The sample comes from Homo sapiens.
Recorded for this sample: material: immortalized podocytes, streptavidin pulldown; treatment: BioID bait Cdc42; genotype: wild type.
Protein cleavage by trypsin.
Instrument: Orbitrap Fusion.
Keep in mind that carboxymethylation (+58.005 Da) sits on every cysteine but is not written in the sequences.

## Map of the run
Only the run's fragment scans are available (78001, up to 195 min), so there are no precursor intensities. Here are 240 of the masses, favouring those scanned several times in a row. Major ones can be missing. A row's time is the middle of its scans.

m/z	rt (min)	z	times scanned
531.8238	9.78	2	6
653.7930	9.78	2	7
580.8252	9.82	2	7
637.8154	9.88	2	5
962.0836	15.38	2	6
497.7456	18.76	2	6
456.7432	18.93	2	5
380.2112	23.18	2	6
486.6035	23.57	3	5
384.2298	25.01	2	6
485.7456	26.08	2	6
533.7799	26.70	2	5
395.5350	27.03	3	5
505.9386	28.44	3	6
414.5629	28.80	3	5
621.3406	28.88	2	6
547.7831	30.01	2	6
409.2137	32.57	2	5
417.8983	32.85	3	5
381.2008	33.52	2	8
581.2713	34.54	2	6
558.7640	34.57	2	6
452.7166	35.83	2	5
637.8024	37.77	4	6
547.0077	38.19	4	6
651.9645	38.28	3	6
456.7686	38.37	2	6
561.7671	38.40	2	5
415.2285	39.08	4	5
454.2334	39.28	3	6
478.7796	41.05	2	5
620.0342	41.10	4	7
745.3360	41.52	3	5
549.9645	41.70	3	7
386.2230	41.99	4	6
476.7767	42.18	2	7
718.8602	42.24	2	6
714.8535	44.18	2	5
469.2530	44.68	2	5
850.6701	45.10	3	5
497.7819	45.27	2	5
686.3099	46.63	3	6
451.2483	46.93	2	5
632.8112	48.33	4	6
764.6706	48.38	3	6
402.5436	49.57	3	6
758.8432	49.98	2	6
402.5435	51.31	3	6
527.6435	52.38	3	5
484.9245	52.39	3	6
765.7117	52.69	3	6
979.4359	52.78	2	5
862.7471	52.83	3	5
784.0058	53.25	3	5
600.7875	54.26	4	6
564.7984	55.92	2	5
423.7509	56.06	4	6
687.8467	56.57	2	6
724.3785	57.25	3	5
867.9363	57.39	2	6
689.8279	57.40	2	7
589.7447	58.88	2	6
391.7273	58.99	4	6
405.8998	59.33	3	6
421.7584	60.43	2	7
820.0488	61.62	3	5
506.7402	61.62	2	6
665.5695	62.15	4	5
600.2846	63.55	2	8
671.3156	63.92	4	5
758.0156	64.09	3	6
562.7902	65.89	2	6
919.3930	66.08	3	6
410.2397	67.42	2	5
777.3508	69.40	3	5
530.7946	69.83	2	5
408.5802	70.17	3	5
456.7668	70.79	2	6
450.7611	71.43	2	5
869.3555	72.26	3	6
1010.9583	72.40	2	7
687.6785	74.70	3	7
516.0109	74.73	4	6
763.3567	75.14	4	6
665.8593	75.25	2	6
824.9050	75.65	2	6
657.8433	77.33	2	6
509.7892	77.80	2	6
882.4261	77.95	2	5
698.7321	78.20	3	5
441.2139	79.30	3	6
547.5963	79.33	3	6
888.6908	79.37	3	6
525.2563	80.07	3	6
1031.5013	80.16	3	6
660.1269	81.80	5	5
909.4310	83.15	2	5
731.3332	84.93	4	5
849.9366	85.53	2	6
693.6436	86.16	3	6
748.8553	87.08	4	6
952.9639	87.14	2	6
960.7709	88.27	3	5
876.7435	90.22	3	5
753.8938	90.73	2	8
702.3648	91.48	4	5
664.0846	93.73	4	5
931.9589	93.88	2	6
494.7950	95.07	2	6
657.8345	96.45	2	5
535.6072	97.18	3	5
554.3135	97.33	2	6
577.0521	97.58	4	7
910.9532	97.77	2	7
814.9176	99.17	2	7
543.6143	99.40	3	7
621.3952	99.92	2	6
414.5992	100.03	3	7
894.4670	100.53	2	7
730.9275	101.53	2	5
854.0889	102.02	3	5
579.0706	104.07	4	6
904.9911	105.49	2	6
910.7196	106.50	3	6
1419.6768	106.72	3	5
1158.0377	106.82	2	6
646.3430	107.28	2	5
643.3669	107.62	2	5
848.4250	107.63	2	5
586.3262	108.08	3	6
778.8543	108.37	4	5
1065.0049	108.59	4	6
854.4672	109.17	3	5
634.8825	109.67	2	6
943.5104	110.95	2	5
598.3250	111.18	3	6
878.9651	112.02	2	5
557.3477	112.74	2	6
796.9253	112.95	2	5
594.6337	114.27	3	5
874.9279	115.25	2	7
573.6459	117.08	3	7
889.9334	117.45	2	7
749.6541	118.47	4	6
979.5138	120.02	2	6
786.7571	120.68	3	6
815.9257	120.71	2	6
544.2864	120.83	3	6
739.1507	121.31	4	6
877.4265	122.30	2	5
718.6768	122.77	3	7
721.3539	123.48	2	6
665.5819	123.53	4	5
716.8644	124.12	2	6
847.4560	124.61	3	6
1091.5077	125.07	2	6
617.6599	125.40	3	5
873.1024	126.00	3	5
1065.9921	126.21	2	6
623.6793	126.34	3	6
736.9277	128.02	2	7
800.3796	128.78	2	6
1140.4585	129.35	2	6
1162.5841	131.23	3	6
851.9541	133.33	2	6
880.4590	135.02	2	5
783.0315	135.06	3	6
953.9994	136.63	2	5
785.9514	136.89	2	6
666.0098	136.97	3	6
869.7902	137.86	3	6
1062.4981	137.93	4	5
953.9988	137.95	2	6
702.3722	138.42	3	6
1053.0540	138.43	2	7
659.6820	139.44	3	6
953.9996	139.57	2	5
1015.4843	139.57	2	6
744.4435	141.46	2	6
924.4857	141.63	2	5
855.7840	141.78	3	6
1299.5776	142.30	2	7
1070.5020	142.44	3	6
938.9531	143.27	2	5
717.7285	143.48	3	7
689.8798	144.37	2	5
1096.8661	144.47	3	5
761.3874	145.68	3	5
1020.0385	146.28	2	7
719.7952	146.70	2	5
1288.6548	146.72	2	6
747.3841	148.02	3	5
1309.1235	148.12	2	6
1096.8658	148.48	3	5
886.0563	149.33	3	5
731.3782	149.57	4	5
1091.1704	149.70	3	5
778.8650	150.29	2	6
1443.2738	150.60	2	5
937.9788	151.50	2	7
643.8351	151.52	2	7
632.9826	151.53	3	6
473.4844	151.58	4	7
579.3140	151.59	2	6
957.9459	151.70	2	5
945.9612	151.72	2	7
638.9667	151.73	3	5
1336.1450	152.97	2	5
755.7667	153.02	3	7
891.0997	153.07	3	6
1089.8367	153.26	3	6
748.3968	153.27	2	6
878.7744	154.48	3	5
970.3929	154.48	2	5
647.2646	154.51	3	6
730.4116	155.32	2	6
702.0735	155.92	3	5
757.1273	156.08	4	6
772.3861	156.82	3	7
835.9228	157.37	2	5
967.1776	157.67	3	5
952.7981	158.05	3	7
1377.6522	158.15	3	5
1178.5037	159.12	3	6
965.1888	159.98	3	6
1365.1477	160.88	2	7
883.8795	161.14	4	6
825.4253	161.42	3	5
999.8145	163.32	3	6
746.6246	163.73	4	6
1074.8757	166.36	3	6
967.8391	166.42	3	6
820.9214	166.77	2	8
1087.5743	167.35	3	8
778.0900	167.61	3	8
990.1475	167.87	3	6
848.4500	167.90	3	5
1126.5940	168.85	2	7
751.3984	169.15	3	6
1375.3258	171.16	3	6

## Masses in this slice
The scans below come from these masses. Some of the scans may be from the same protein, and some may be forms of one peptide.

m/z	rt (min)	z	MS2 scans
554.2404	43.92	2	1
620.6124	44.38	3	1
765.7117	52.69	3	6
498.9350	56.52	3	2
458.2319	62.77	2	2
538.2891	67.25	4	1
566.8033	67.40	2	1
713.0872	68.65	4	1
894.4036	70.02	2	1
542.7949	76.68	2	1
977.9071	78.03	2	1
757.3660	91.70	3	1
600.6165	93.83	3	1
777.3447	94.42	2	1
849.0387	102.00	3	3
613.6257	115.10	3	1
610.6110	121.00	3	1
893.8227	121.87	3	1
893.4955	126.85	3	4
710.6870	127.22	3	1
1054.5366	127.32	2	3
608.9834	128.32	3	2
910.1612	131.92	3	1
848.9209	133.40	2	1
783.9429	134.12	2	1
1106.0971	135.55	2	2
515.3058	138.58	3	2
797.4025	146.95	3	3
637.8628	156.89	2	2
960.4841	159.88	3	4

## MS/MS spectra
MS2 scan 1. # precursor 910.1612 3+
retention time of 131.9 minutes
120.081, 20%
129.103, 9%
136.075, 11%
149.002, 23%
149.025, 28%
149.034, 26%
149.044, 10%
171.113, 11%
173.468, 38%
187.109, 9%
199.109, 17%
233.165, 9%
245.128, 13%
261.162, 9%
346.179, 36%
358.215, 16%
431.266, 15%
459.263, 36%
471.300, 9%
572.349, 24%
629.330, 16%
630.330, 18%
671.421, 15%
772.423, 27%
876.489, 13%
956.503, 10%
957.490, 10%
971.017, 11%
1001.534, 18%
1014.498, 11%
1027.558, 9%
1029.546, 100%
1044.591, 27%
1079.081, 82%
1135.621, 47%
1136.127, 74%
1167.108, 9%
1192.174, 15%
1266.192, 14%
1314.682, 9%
ID: no reliable match

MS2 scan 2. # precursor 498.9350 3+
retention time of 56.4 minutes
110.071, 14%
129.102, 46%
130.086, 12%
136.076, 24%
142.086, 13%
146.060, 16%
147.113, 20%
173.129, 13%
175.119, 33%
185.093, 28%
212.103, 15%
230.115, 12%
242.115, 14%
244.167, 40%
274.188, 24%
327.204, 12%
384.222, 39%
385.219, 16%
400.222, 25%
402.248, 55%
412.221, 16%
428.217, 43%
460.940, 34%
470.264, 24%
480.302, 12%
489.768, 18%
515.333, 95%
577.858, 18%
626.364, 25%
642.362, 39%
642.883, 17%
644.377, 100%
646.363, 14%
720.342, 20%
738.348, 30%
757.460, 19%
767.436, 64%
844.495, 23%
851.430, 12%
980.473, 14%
ID: unidentified

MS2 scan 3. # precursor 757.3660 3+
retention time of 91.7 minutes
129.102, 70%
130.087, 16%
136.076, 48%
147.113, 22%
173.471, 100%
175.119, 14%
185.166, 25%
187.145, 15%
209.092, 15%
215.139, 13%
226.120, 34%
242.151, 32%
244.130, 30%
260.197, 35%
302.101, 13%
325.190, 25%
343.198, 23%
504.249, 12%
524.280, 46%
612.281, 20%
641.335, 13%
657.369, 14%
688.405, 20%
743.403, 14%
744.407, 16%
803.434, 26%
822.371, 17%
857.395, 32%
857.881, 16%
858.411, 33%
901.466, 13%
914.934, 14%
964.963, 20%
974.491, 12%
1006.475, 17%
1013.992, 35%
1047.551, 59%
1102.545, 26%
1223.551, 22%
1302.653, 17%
ID: DKVTIADDYSDPFDAKNDLK 0.99
Peak labels:
y1-18	129.102
y1-17	130.087
imm Y	136.076
y1	147.113
int. TI-28	187.145
int. TI	215.139
b2-18	226.120
b2	244.130
y2	260.197
int. ADD	302.101
b3-18	325.190
b3	343.198
y9^2	524.280
b11^2	612.281
y6	688.405
b7	743.403
y7	803.434
y15^2	857.395
b8	858.411
y18^2	1013.992
y9	1047.551
b11	1223.551

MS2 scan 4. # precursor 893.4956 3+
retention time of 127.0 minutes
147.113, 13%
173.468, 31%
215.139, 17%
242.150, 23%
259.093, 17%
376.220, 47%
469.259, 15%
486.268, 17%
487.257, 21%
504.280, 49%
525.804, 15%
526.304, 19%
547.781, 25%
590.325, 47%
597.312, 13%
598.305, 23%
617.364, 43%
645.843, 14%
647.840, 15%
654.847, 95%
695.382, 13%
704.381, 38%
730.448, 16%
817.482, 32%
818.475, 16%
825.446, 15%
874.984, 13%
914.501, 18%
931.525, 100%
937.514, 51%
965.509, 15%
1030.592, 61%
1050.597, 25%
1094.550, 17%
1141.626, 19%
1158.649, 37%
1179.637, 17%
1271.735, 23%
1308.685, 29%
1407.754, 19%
ID: LTPRPTAAELEEVLQVNSLIQTQK 0.99
Peak labels:
y1	147.113
b2	215.139
int. LQ	242.150
int. EE	259.093
y3	376.220
b9^2	469.259
y4-18	486.268
y4-17	487.257
y4	504.280
b10^2	525.804
b10^2+i	526.304
b11^2	590.325
y5	617.364
b12-18^2	645.843
b12^2	654.847
b13^2	704.381
y6	730.448
y7	817.482
y8-17	914.501
y8	931.525
b9	937.514
y9	1030.592
b10	1050.597
y10-17	1141.626
y10	1158.649
b11	1179.637
y11	1271.735
b12	1308.685
b13	1407.754

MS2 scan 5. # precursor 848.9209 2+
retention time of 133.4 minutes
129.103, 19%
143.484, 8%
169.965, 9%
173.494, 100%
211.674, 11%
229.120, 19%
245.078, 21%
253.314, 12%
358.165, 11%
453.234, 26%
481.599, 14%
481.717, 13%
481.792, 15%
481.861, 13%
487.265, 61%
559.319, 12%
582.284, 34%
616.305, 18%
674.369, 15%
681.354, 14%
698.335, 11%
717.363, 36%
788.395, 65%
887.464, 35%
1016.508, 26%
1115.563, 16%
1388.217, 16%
ID: (-17.03)-QLLDEVEVATEPAGSR 0.99
Peak labels:
int. LD	229.120
int. DE	245.078
int. LDE	358.165
b4	453.234
y5	487.265
b5	582.284
y6	616.305
b6	681.354
y7	717.363
y8	788.395
y9	887.464
y10	1016.508
y11	1115.563

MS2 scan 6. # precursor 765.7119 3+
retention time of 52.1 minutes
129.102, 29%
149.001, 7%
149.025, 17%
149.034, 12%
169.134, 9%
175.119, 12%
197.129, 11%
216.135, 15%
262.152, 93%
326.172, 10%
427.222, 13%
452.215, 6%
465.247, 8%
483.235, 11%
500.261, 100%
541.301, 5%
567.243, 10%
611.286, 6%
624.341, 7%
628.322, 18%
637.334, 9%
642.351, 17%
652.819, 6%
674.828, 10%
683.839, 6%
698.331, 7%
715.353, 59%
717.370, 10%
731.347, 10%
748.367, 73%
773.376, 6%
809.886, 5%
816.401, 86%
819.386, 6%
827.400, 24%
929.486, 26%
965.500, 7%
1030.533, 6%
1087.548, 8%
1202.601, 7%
ID: SKPVETPPEQN(+0.98)GTLTSQPNNR 0.98
Peak labels:
int. PV-28	169.134
y1	175.119
int. PV	197.129
b2	216.135
b5-18^2	262.152
int. PVE	326.172
int. PVET	427.222
int. PPEQ	452.215
y8^2	465.247
y4-17	483.235
y4	500.261
b5	541.301
int. PPEQN(+0.98)	567.243
b6-18	624.341
y5	628.322
b6	642.351
b13-18^2	674.828
y6-17	698.331
y6	715.353
y7	816.401
y15^2	827.400
y8	929.486
b9	965.500
y9	1030.533
y10	1087.548

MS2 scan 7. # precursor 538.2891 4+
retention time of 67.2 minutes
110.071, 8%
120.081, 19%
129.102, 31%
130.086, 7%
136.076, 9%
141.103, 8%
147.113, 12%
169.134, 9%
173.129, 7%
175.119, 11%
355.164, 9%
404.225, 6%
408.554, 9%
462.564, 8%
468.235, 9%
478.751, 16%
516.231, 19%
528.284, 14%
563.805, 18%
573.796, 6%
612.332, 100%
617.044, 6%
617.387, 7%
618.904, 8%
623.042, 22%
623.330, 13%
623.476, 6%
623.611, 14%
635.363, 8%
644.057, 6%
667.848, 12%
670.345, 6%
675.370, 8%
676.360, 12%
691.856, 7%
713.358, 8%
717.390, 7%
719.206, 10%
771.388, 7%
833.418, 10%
ID: IKSPFPEQPAVSAGERPPSR 0.90
Peak labels:
imm F	120.081
y1	175.119
int. PEQ	355.164
y12^3	408.554
y9^2	478.751
y10^2	528.284
y11^2	563.805
y12^2	612.332
y13^2	676.360
prec^3	717.390

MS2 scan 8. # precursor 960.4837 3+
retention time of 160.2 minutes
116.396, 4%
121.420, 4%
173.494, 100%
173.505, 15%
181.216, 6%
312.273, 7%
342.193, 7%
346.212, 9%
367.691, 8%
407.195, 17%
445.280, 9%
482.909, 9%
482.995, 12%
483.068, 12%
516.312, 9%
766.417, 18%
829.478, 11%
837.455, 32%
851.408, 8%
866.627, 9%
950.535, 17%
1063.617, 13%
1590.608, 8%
ID: EAILNDEIYCPPETAVLLASYAVQAK 0.90
Peak labels:
y3	346.212
y4	445.280
y5	516.312
y7	766.417
y16^2	829.478
y8	837.455
y9	950.535
y10	1063.617

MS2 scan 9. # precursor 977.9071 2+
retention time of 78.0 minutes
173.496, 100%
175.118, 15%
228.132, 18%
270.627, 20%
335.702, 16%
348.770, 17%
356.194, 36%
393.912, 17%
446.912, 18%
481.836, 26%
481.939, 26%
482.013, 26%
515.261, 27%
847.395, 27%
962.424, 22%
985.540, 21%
ID: LNQVCFDDDGTSSPQDR 0.90
Peak labels:
y1	175.118
b2	228.132
b3	356.194
y4	515.261
y8	847.395
y9	962.424

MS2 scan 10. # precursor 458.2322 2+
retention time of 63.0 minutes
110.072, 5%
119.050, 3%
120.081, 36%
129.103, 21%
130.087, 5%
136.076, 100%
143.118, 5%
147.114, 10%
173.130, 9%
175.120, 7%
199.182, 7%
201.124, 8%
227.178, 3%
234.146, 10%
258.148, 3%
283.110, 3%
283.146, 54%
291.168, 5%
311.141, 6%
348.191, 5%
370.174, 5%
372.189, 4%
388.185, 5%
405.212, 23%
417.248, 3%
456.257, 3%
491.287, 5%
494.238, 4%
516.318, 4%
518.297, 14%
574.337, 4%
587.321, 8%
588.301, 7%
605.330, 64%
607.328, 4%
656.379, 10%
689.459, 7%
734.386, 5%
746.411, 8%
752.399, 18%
ID: YFSLGNSK 0.99
Peak labels:
imm F	120.081
y1-18	129.103
y1-17	130.087
imm Y	136.076
y1	147.114
int. SL-28	173.130
int. SL	201.124
y2	234.146
int. SLG	258.148
a2	283.146
b2	311.141
y3	348.191
int. SLGN	372.189
y4-17	388.185
y4	405.212
y5	518.297
y6-18	587.321
y6-17	588.301
y6	605.330
y7-18	734.386
y7	752.399

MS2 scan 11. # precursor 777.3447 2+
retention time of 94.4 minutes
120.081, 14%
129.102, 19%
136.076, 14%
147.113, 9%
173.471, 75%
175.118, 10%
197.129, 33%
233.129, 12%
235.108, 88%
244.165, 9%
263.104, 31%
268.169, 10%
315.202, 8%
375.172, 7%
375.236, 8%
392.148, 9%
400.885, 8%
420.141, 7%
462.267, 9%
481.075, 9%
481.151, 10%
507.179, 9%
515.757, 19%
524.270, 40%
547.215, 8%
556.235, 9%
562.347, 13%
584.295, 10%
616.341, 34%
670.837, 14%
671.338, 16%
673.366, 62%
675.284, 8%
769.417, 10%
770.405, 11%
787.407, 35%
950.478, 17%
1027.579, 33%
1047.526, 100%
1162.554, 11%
ID: DFEDPYNGPGSSLR 0.99
Peak labels:
imm F	120.081
imm Y	136.076
y1	175.118
a2	235.108
b2	263.104
y3	375.236
b3	392.148
y4	462.267
b4	507.179
y10-17^2	515.757
y10^2	524.270
y6	616.341
y7	673.366
y8	787.407
y9	950.478
y10	1047.526
y11	1162.554

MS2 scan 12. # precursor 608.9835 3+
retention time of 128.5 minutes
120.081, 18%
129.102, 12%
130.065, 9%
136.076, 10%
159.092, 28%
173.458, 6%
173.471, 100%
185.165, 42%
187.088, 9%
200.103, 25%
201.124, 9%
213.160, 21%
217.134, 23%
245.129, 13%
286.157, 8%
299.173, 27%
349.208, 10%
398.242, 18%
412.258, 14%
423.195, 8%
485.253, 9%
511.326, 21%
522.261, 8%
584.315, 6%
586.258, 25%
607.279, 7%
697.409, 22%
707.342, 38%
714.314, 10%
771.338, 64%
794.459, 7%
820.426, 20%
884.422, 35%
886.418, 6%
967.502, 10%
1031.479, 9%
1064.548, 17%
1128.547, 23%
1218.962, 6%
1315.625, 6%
ID: IVAQVWPFLGQYM(+15.99)EK 0.99
Peak labels:
imm F	120.081
y1-18	129.102
imm Y	136.076
imm W	159.092
a2	185.165
int. AQ	200.103
b2	213.160
int. PF-28	217.134
int. PF	245.129
int. VW	286.157
int. VAQ	299.173
int. VAQV	398.242
b4	412.258
y3	423.195
int. AQVW	485.253
b5	511.326
y4-64	522.261
y4	586.258
b6	697.409
y11^2	707.342
y5	714.314
y6	771.338
b7	794.459
y7-64	820.426
y7	884.422
y8	1031.479
y9-64	1064.548
y9	1128.547

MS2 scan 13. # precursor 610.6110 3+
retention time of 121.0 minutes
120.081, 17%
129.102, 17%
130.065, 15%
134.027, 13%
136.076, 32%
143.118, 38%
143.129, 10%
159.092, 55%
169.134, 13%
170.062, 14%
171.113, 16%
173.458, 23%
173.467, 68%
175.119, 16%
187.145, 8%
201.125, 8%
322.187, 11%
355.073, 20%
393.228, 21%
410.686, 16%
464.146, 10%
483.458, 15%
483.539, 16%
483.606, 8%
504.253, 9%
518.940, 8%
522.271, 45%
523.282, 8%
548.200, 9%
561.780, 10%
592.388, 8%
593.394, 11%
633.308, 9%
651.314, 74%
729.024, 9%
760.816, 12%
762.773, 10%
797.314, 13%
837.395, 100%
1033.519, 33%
ID: AVYSTNCPVWEEAFR 0.99
Peak labels:
imm F	120.081
imm Y	136.076
a2	143.118
imm W	159.092
b2	171.113
y1	175.119
y2	322.187
y3	393.228
y6-17^2	410.686
int. STNC	464.146
b5-18	504.253
y4	522.271
y5-18	633.308
y5	651.314
b7	797.314
y6	837.395
y8	1033.519

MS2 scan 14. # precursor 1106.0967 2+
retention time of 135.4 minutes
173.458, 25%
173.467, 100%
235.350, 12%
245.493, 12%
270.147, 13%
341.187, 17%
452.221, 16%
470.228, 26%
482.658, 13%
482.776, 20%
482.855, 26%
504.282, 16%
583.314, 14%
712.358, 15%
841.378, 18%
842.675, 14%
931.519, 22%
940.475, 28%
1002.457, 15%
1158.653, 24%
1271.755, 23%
Against scan 4, the neutral mass is about 467.29 Da lighter. Shared peaks include scan 4's y4, y8, y10 and y11. Shifted by that mass: that scan's b9 to 470.228 (b5 here), b10 to 583.314 (b6 here), b11 to 712.358 (b7 here), b13 to 940.475 (b9 here).
ID: PTAAELEEVLQVNSLIQTQK 0.99
Peak labels:
b3	270.147
b4	341.187
b5-18	452.221
b5	470.228
y4	504.282
b6	583.314
b7	712.358
b8	841.378
y8	931.519
b9	940.475
y10	1158.653
y11	1271.755

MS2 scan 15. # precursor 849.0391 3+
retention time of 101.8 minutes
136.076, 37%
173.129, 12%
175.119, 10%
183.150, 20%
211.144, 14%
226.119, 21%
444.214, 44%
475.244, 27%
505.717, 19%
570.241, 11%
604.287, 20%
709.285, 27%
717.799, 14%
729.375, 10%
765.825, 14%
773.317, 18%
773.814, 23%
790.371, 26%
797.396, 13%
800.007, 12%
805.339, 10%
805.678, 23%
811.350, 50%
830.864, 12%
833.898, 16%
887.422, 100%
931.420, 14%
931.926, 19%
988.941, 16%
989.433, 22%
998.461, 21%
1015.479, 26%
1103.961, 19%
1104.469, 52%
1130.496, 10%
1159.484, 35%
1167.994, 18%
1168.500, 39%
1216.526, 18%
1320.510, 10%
ID: LPQDDDRPADEYDQPWEWNR 0.99
Peak labels:
imm Y	136.076
y1	175.119
a2	183.150
b2	211.144
int. PQ	226.119
y6^2	444.214
y3	475.244
y4	604.287
b13^2	765.825
y5	790.371
y19^3	811.350
y6	887.422
y14^2	931.420
y14^2+i	931.926
y15^2	988.941
y7-17	998.461
y7	1015.479
y17^2	1103.961
y18-17^2	1159.484
y18^2	1167.994
y18^2+i	1168.500
y19^2	1216.526

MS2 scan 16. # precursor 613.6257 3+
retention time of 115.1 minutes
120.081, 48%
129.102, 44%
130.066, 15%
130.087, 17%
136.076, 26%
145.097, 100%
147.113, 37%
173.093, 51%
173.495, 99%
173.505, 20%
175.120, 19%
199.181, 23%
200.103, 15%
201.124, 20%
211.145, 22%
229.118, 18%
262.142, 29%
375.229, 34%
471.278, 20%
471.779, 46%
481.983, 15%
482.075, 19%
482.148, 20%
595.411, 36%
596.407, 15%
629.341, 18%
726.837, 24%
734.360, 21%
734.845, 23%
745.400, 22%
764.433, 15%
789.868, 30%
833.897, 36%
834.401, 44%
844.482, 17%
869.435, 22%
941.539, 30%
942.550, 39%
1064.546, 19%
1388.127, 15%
ID: TAAQCLEHYEFLLDK 0.90
Peak labels:
imm F	120.081
y1-18	129.102
y1-17	130.087
imm Y	136.076
a2	145.097
y1	147.113
b2	173.093
y2	262.142
y3	375.229
y4-17	471.278
y11^2	734.360
y6	764.433
y12-17^2	789.868
y13^2	833.897
y13^2+i	834.401
y8	1064.546

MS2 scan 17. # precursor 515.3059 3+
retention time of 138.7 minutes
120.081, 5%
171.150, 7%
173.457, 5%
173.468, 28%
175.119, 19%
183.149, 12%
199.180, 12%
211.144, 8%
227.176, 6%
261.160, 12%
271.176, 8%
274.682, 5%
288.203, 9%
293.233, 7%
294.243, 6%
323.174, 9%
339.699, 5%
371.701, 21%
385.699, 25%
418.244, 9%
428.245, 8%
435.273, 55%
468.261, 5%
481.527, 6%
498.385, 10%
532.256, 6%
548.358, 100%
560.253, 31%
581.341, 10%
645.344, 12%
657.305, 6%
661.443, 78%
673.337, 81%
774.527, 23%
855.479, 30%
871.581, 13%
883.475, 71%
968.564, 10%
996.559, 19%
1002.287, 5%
ID: LRECLPLIIFLR 0.99
Peak labels:
imm F	120.081
y1	175.119
int. LP-28	183.149
int. LI-28	199.180
int. LP	211.144
int. LI	227.176
int. IF	261.160
y2-17	271.176
y4^2	274.682
y2	288.203
b6^2	385.699
y3-17	418.244
y3	435.273
a4	532.256
y4	548.358
b4	560.253
a5	645.344
y5	661.443
b5	673.337
y6	774.527
a7	855.479
y7	871.581
b7	883.475
a8	968.564
b8	996.559

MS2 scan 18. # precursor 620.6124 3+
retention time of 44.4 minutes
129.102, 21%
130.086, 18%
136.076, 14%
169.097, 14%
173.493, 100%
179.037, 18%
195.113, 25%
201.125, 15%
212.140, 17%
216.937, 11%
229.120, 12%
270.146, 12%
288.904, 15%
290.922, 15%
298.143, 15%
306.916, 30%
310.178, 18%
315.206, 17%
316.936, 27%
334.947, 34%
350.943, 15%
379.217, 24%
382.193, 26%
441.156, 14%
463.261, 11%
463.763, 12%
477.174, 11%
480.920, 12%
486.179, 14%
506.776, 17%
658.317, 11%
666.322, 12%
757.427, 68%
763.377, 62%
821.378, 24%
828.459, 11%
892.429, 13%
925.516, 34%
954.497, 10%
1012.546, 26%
ID: AGKGESAGYM(+15.99)EPYEAQR 0.90
Peak labels:
imm Y	136.076
y6^2	382.193
b8	658.317
y5	666.322
y6	763.377
b9	821.378
y7	892.429

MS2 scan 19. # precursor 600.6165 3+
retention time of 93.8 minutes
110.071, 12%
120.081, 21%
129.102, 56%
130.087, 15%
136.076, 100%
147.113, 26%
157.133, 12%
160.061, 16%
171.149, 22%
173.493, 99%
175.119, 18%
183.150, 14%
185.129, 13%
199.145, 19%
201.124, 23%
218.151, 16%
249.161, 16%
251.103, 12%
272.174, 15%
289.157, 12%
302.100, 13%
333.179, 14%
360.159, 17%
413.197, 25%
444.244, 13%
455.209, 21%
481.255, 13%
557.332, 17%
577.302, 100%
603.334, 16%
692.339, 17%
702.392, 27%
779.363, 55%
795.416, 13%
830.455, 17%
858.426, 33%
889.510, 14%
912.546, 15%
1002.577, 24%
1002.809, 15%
Compared with scan 3, this peptide measures about 470.25 Da lighter. Shared peaks include that scan's b8 and y1. Shifted by that mass, divided by the ion's charge: that scan's y6 to 218.151 (y2 here), y7 to 333.179 (y3 here), y9 to 577.302 (y5 here), y9^2 to 289.157 (y5^2 here).
ID: DKVTIADDYSDPFDAK 0.99
Peak labels:
imm F	120.081
y1-18	129.102
y1-17	130.087
imm Y	136.076
y1	147.113
int. IA-28	157.133
int. IA	185.129
y2-17	201.124
y2	218.151
int. YS	251.103
y5^2	289.157
int. ADD	302.100
y3	333.179
int. DPF	360.159
b4	444.244
b5	557.332
y5	577.302
y6	692.339
y7	779.363
b8	858.426

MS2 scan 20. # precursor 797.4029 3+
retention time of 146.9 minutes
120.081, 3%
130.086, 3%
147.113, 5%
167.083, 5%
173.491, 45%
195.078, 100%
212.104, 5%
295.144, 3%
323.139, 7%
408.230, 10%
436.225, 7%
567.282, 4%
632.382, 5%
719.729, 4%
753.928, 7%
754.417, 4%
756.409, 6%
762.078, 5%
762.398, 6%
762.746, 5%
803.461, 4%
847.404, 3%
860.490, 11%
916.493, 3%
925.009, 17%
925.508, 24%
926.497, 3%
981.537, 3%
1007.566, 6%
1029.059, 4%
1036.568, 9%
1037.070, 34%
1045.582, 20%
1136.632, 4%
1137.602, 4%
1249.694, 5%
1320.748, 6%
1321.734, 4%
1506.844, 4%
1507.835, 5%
ID: unassigned

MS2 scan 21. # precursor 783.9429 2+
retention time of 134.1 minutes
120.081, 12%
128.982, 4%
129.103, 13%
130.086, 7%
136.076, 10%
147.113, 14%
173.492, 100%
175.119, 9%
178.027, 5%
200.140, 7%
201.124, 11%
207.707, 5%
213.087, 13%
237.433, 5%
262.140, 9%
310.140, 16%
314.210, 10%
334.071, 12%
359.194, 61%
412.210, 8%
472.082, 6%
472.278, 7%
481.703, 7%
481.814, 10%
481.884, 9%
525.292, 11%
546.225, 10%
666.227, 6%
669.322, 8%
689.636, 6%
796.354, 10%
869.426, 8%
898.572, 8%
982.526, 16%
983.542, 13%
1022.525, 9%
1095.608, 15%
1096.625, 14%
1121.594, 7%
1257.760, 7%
ID: PPDPYVSLLLLPDK 0.98
Peak labels:
y1-18	129.103
y1-17	130.086
imm Y	136.076
y1	147.113
y2	262.140
b3	310.140
int. SLL	314.210
y3	359.194
y4	472.278
b6	669.322
y8	898.572
b9	982.526
b10	1095.608
y11	1257.760

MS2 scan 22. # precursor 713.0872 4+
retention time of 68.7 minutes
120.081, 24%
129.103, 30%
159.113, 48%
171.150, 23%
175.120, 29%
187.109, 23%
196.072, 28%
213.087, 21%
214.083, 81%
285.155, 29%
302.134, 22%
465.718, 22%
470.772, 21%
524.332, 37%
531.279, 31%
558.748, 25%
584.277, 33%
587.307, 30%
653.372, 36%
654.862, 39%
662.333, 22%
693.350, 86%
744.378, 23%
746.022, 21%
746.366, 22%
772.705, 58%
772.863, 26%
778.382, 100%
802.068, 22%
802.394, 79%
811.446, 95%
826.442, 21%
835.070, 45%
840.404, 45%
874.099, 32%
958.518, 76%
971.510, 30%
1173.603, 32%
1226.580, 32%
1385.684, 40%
ID: GSSVDAPPRPCHTTPDSQFGTEHVLR 0.90
Peak labels:
imm F	120.081
int. SV-28	159.113
y1	175.120
int. SV	187.109
int. PD	213.087
b3-18	214.083
int. SVD	302.134
y4	524.332
y10^2	587.307
y5	653.372
y12^2	693.350
y19^3	746.022
y20^3	778.382
y21^3	802.068
y7	811.446
y22^3	840.404
y8	958.518
y10	1173.603
y12	1385.684

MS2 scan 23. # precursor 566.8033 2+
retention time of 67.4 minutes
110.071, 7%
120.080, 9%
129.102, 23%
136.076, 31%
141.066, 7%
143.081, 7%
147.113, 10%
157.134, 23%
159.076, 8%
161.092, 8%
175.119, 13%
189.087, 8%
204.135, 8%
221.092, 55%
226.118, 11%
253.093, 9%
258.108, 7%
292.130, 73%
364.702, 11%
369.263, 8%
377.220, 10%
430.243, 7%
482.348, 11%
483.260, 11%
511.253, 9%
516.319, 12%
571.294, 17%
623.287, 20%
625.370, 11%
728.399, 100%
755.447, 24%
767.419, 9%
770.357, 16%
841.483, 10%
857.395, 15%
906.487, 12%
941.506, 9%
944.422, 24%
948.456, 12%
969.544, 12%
ID: YGALPDQGIAK 0.99
Peak labels:
y1-18	129.102
imm Y	136.076
y1	147.113
b2	221.092
b3	292.130
y7^2	364.702
int. PDQGI	511.253
y5	516.319
y7	728.399
y8	841.483
y10	969.544

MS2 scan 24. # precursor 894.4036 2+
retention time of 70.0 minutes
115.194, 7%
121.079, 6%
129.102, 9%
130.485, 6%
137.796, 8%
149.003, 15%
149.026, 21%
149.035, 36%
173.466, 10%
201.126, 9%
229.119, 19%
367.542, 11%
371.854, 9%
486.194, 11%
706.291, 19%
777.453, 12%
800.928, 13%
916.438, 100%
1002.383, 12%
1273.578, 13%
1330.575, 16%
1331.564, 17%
ID: VESAAGGGAGDPLGGACAGGR 0.90
Peak labels:
a2	201.126
b2	229.119
y8	706.291
y10	916.438
y15	1273.578
y16	1330.575

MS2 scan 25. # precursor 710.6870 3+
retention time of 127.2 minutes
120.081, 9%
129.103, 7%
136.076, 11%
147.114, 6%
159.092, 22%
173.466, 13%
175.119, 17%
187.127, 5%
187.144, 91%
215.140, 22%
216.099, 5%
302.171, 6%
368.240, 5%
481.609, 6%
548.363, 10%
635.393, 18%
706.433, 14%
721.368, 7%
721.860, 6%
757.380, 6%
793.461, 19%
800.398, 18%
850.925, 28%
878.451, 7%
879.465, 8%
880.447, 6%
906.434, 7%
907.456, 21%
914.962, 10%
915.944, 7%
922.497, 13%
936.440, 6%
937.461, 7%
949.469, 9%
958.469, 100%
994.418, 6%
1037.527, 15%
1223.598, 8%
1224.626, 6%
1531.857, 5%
ID: no peptide assigned

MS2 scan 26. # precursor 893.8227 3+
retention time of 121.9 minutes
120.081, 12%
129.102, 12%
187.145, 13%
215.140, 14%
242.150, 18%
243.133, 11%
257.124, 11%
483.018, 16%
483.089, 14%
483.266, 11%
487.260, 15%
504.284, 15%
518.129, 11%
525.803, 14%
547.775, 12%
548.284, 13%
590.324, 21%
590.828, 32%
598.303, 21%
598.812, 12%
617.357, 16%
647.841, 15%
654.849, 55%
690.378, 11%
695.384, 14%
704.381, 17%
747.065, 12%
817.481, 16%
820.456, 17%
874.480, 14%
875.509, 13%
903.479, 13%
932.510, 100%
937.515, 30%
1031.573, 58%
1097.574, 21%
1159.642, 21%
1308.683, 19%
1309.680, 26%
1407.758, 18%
Against scan 4, the neutral mass is about 0.98 Da heavier. Shared peaks include scan 4's b11^2, b12, b12^2, b13, b13^2, y4, y5 and y7. Shifted by that mass: that scan's y8 to 932.510, y9 to 1031.573, y10 to 1159.642.
ID: LTPRPTAAELEEVLQVN(+0.98)SLIQTQK 0.99
Peak labels:
y1-18	129.102
a2	187.145
b2	215.140
int. LQ	242.150
int. EL	243.133
y4-17	487.260
y4	504.284
b10^2	525.803
b11^2	590.324
y5	617.357
b12^2	654.849
b13-18^2	695.384
b13^2	704.381
y7	817.481
b16^2	874.480
y8	932.510
b9	937.515
y9	1031.573
y10	1159.642
b12	1308.683
b12+i	1309.680
b13	1407.758

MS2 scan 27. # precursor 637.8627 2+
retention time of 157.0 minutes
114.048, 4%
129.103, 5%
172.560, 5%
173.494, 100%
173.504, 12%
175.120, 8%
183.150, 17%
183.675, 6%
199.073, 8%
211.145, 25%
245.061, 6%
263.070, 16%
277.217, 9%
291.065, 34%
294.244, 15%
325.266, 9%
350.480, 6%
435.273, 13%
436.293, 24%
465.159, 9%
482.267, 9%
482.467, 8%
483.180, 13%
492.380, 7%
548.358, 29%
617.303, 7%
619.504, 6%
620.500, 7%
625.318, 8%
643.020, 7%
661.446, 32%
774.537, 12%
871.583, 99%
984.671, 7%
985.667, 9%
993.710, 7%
Compared with scan 17, this peptide measures about 269.19 Da lighter. Shared peaks include that scan's y1, y3, y4, y5 and y7. Shifted by that mass: that scan's b4 to 291.065 (b2 here).
ID: ECLPLIIFLR 0.99
Peak labels:
y1	175.120
int. LP-28	183.150
int. LP	211.145
a2	263.070
b2	291.065
y3	435.273
y7^2	436.293
y4	548.358
y5	661.446
y7	871.583
y8	984.671
y8+i	985.667

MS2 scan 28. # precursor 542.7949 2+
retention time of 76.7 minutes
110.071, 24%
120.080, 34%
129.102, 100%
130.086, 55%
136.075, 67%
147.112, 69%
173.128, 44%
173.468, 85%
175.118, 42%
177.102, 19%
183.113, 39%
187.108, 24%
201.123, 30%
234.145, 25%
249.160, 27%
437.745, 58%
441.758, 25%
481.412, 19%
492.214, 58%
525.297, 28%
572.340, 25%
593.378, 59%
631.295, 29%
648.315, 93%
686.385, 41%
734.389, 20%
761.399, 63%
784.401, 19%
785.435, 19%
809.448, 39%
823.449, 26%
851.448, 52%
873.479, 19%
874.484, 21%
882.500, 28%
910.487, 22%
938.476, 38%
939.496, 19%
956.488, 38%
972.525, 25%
ID: (-17.03)-QVLIRPCSK 0.99
Peak labels:
y1-18	129.102
y1-17	130.086
y1	147.112
a2	183.113
y2	234.145
y7^2	437.745
y4	492.214
b5	593.378
y5	648.315
y6	761.399
a7	823.449
b7	851.448
y7	874.484
a8	910.487
b8	938.476

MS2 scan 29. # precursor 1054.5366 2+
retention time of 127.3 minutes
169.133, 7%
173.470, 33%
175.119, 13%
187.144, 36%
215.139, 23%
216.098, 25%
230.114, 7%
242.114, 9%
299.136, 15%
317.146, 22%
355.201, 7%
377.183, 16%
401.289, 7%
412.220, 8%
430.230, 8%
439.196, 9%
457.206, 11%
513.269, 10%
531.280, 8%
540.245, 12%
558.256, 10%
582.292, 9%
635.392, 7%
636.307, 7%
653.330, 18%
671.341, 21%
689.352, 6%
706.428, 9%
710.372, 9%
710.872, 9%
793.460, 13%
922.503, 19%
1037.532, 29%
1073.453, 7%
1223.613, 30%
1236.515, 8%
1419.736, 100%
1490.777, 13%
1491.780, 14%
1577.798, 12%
ID: TISQTSAPVWDESASFLIR 0.99
Peak labels:
y1	175.119
a2	187.144
b2	215.139
int. SQ	216.098
int. QT	230.114
int. SQT-18	299.136
int. SQT	317.146
int. SAPV	355.201
y3	401.289
b4-18	412.220
b4	430.230
b5-18	513.269
b5	531.280
y5	635.392
y11-17^2	653.330
b7-18	671.341
b7	689.352
y6	706.428
y12^2	710.372
y12^2+i	710.872
y7	793.460
y8	922.503
y9	1037.532
y10	1223.613
y12	1419.736
y13	1490.777
y13+i	1491.780
y14	1577.798

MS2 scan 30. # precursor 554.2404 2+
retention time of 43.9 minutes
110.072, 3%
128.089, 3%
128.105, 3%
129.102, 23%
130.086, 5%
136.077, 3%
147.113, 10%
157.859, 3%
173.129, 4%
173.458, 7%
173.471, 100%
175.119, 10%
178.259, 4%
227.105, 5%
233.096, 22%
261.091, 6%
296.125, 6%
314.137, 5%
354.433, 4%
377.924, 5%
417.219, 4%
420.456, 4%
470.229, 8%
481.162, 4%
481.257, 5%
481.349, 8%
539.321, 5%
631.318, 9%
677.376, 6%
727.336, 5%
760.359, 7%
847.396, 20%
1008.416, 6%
ID: VCSELDNNR 0.99
Peak labels:
y1	175.119
a2	233.096
b2	261.091
y5	631.318
y6	760.359
y7	847.396
y8	1008.416

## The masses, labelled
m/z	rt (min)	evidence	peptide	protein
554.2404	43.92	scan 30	VCSELDNNR	EPS15
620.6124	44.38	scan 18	AGKGESAGYM(+15.99)EPYEAQR	SHB
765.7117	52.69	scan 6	SKPVETPPEQN(+0.98)GTLTSQPNNR	SNAP29
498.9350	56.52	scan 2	not assigned	-
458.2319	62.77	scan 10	YFSLGNSK	SHB
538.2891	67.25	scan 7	IKSPFPEQPAVSAGERPPSR	THSD1
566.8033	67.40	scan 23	YGALPDQGIAK	IGBP1
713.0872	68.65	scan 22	GSSVDAPPRPCHTTPDSQFGTEHVLR	ESYT1
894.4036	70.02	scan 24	VESAAGGGAGDPLGGACAGGR	SHB
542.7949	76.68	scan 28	(-17.03)-QVLIRPCSK	RPS15A
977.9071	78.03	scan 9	LNQVCFDDDGTSSPQDR	NUP93
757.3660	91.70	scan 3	DKVTIADDYSDPFDAKNDLK	SHB
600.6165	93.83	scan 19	DKVTIADDYSDPFDAK	SHB
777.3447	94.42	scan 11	DFEDPYNGPGSSLR	SHB
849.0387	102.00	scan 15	LPQDDDRPADEYDQPWEWNR	SHB
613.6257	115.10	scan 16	TAAQCLEHYEFLLDK	CDC5L
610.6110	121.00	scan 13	AVYSTNCPVWEEAFR	ESYT1
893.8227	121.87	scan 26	LTPRPTAAELEEVLQVN(+0.98)SLIQTQK	ESYT1
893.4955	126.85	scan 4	LTPRPTAAELEEVLQVNSLIQTQK	ESYT1
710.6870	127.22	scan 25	not assigned	-
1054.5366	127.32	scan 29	TISQTSAPVWDESASFLIR	ESYT1
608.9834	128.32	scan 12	IVAQVWPFLGQYM(+15.99)EK	ESYT1
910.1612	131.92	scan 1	not assigned	-
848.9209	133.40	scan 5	(-17.03)-QLLDEVEVATEPAGSR	IGBP1
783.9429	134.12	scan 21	PPDPYVSLLLLPDK	ESYT1
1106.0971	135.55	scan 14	PTAAELEEVLQVNSLIQTQK	ESYT1
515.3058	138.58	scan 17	LRECLPLIIFLR	RPS4X
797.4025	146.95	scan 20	not assigned	-
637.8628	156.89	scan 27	ECLPLIIFLR	RPS4X
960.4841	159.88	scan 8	EAILNDEIYCPPETAVLLASYAVQAK	RDX

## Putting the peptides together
- Scans 3, 10, 11, 15, 18, 19 and 24: 7 peptides of SH2 domain-containing adapter protein B (SHB, Q15464). These scans cover residues 8-15, 91-104, 188-208, 238-257, 260-276 and 325-344 of its 509 residues.
- Scans 4, 12, 13, 14, 21, 22, 26 and 29: 7 peptides of Extended synaptotagmin-1 (ESYT1, Q9BSJ8). These scans cover residues 145-159, 516-530, 625-650, 768-791, 836-854 and 1005-1018 of its 1104 residues.
- Scans 5 and 23: 2 peptides of Immunoglobulin-binding protein 1 (IGBP1, P78318). These scans cover residues 21-36 and 277-287 of its 339 residues.
- Scans 17 and 27: 2 peptides of Small ribosomal subunit protein eS4, X isoform (RPS4X, P62701). These scans cover residues 38-49 of its 263 residues.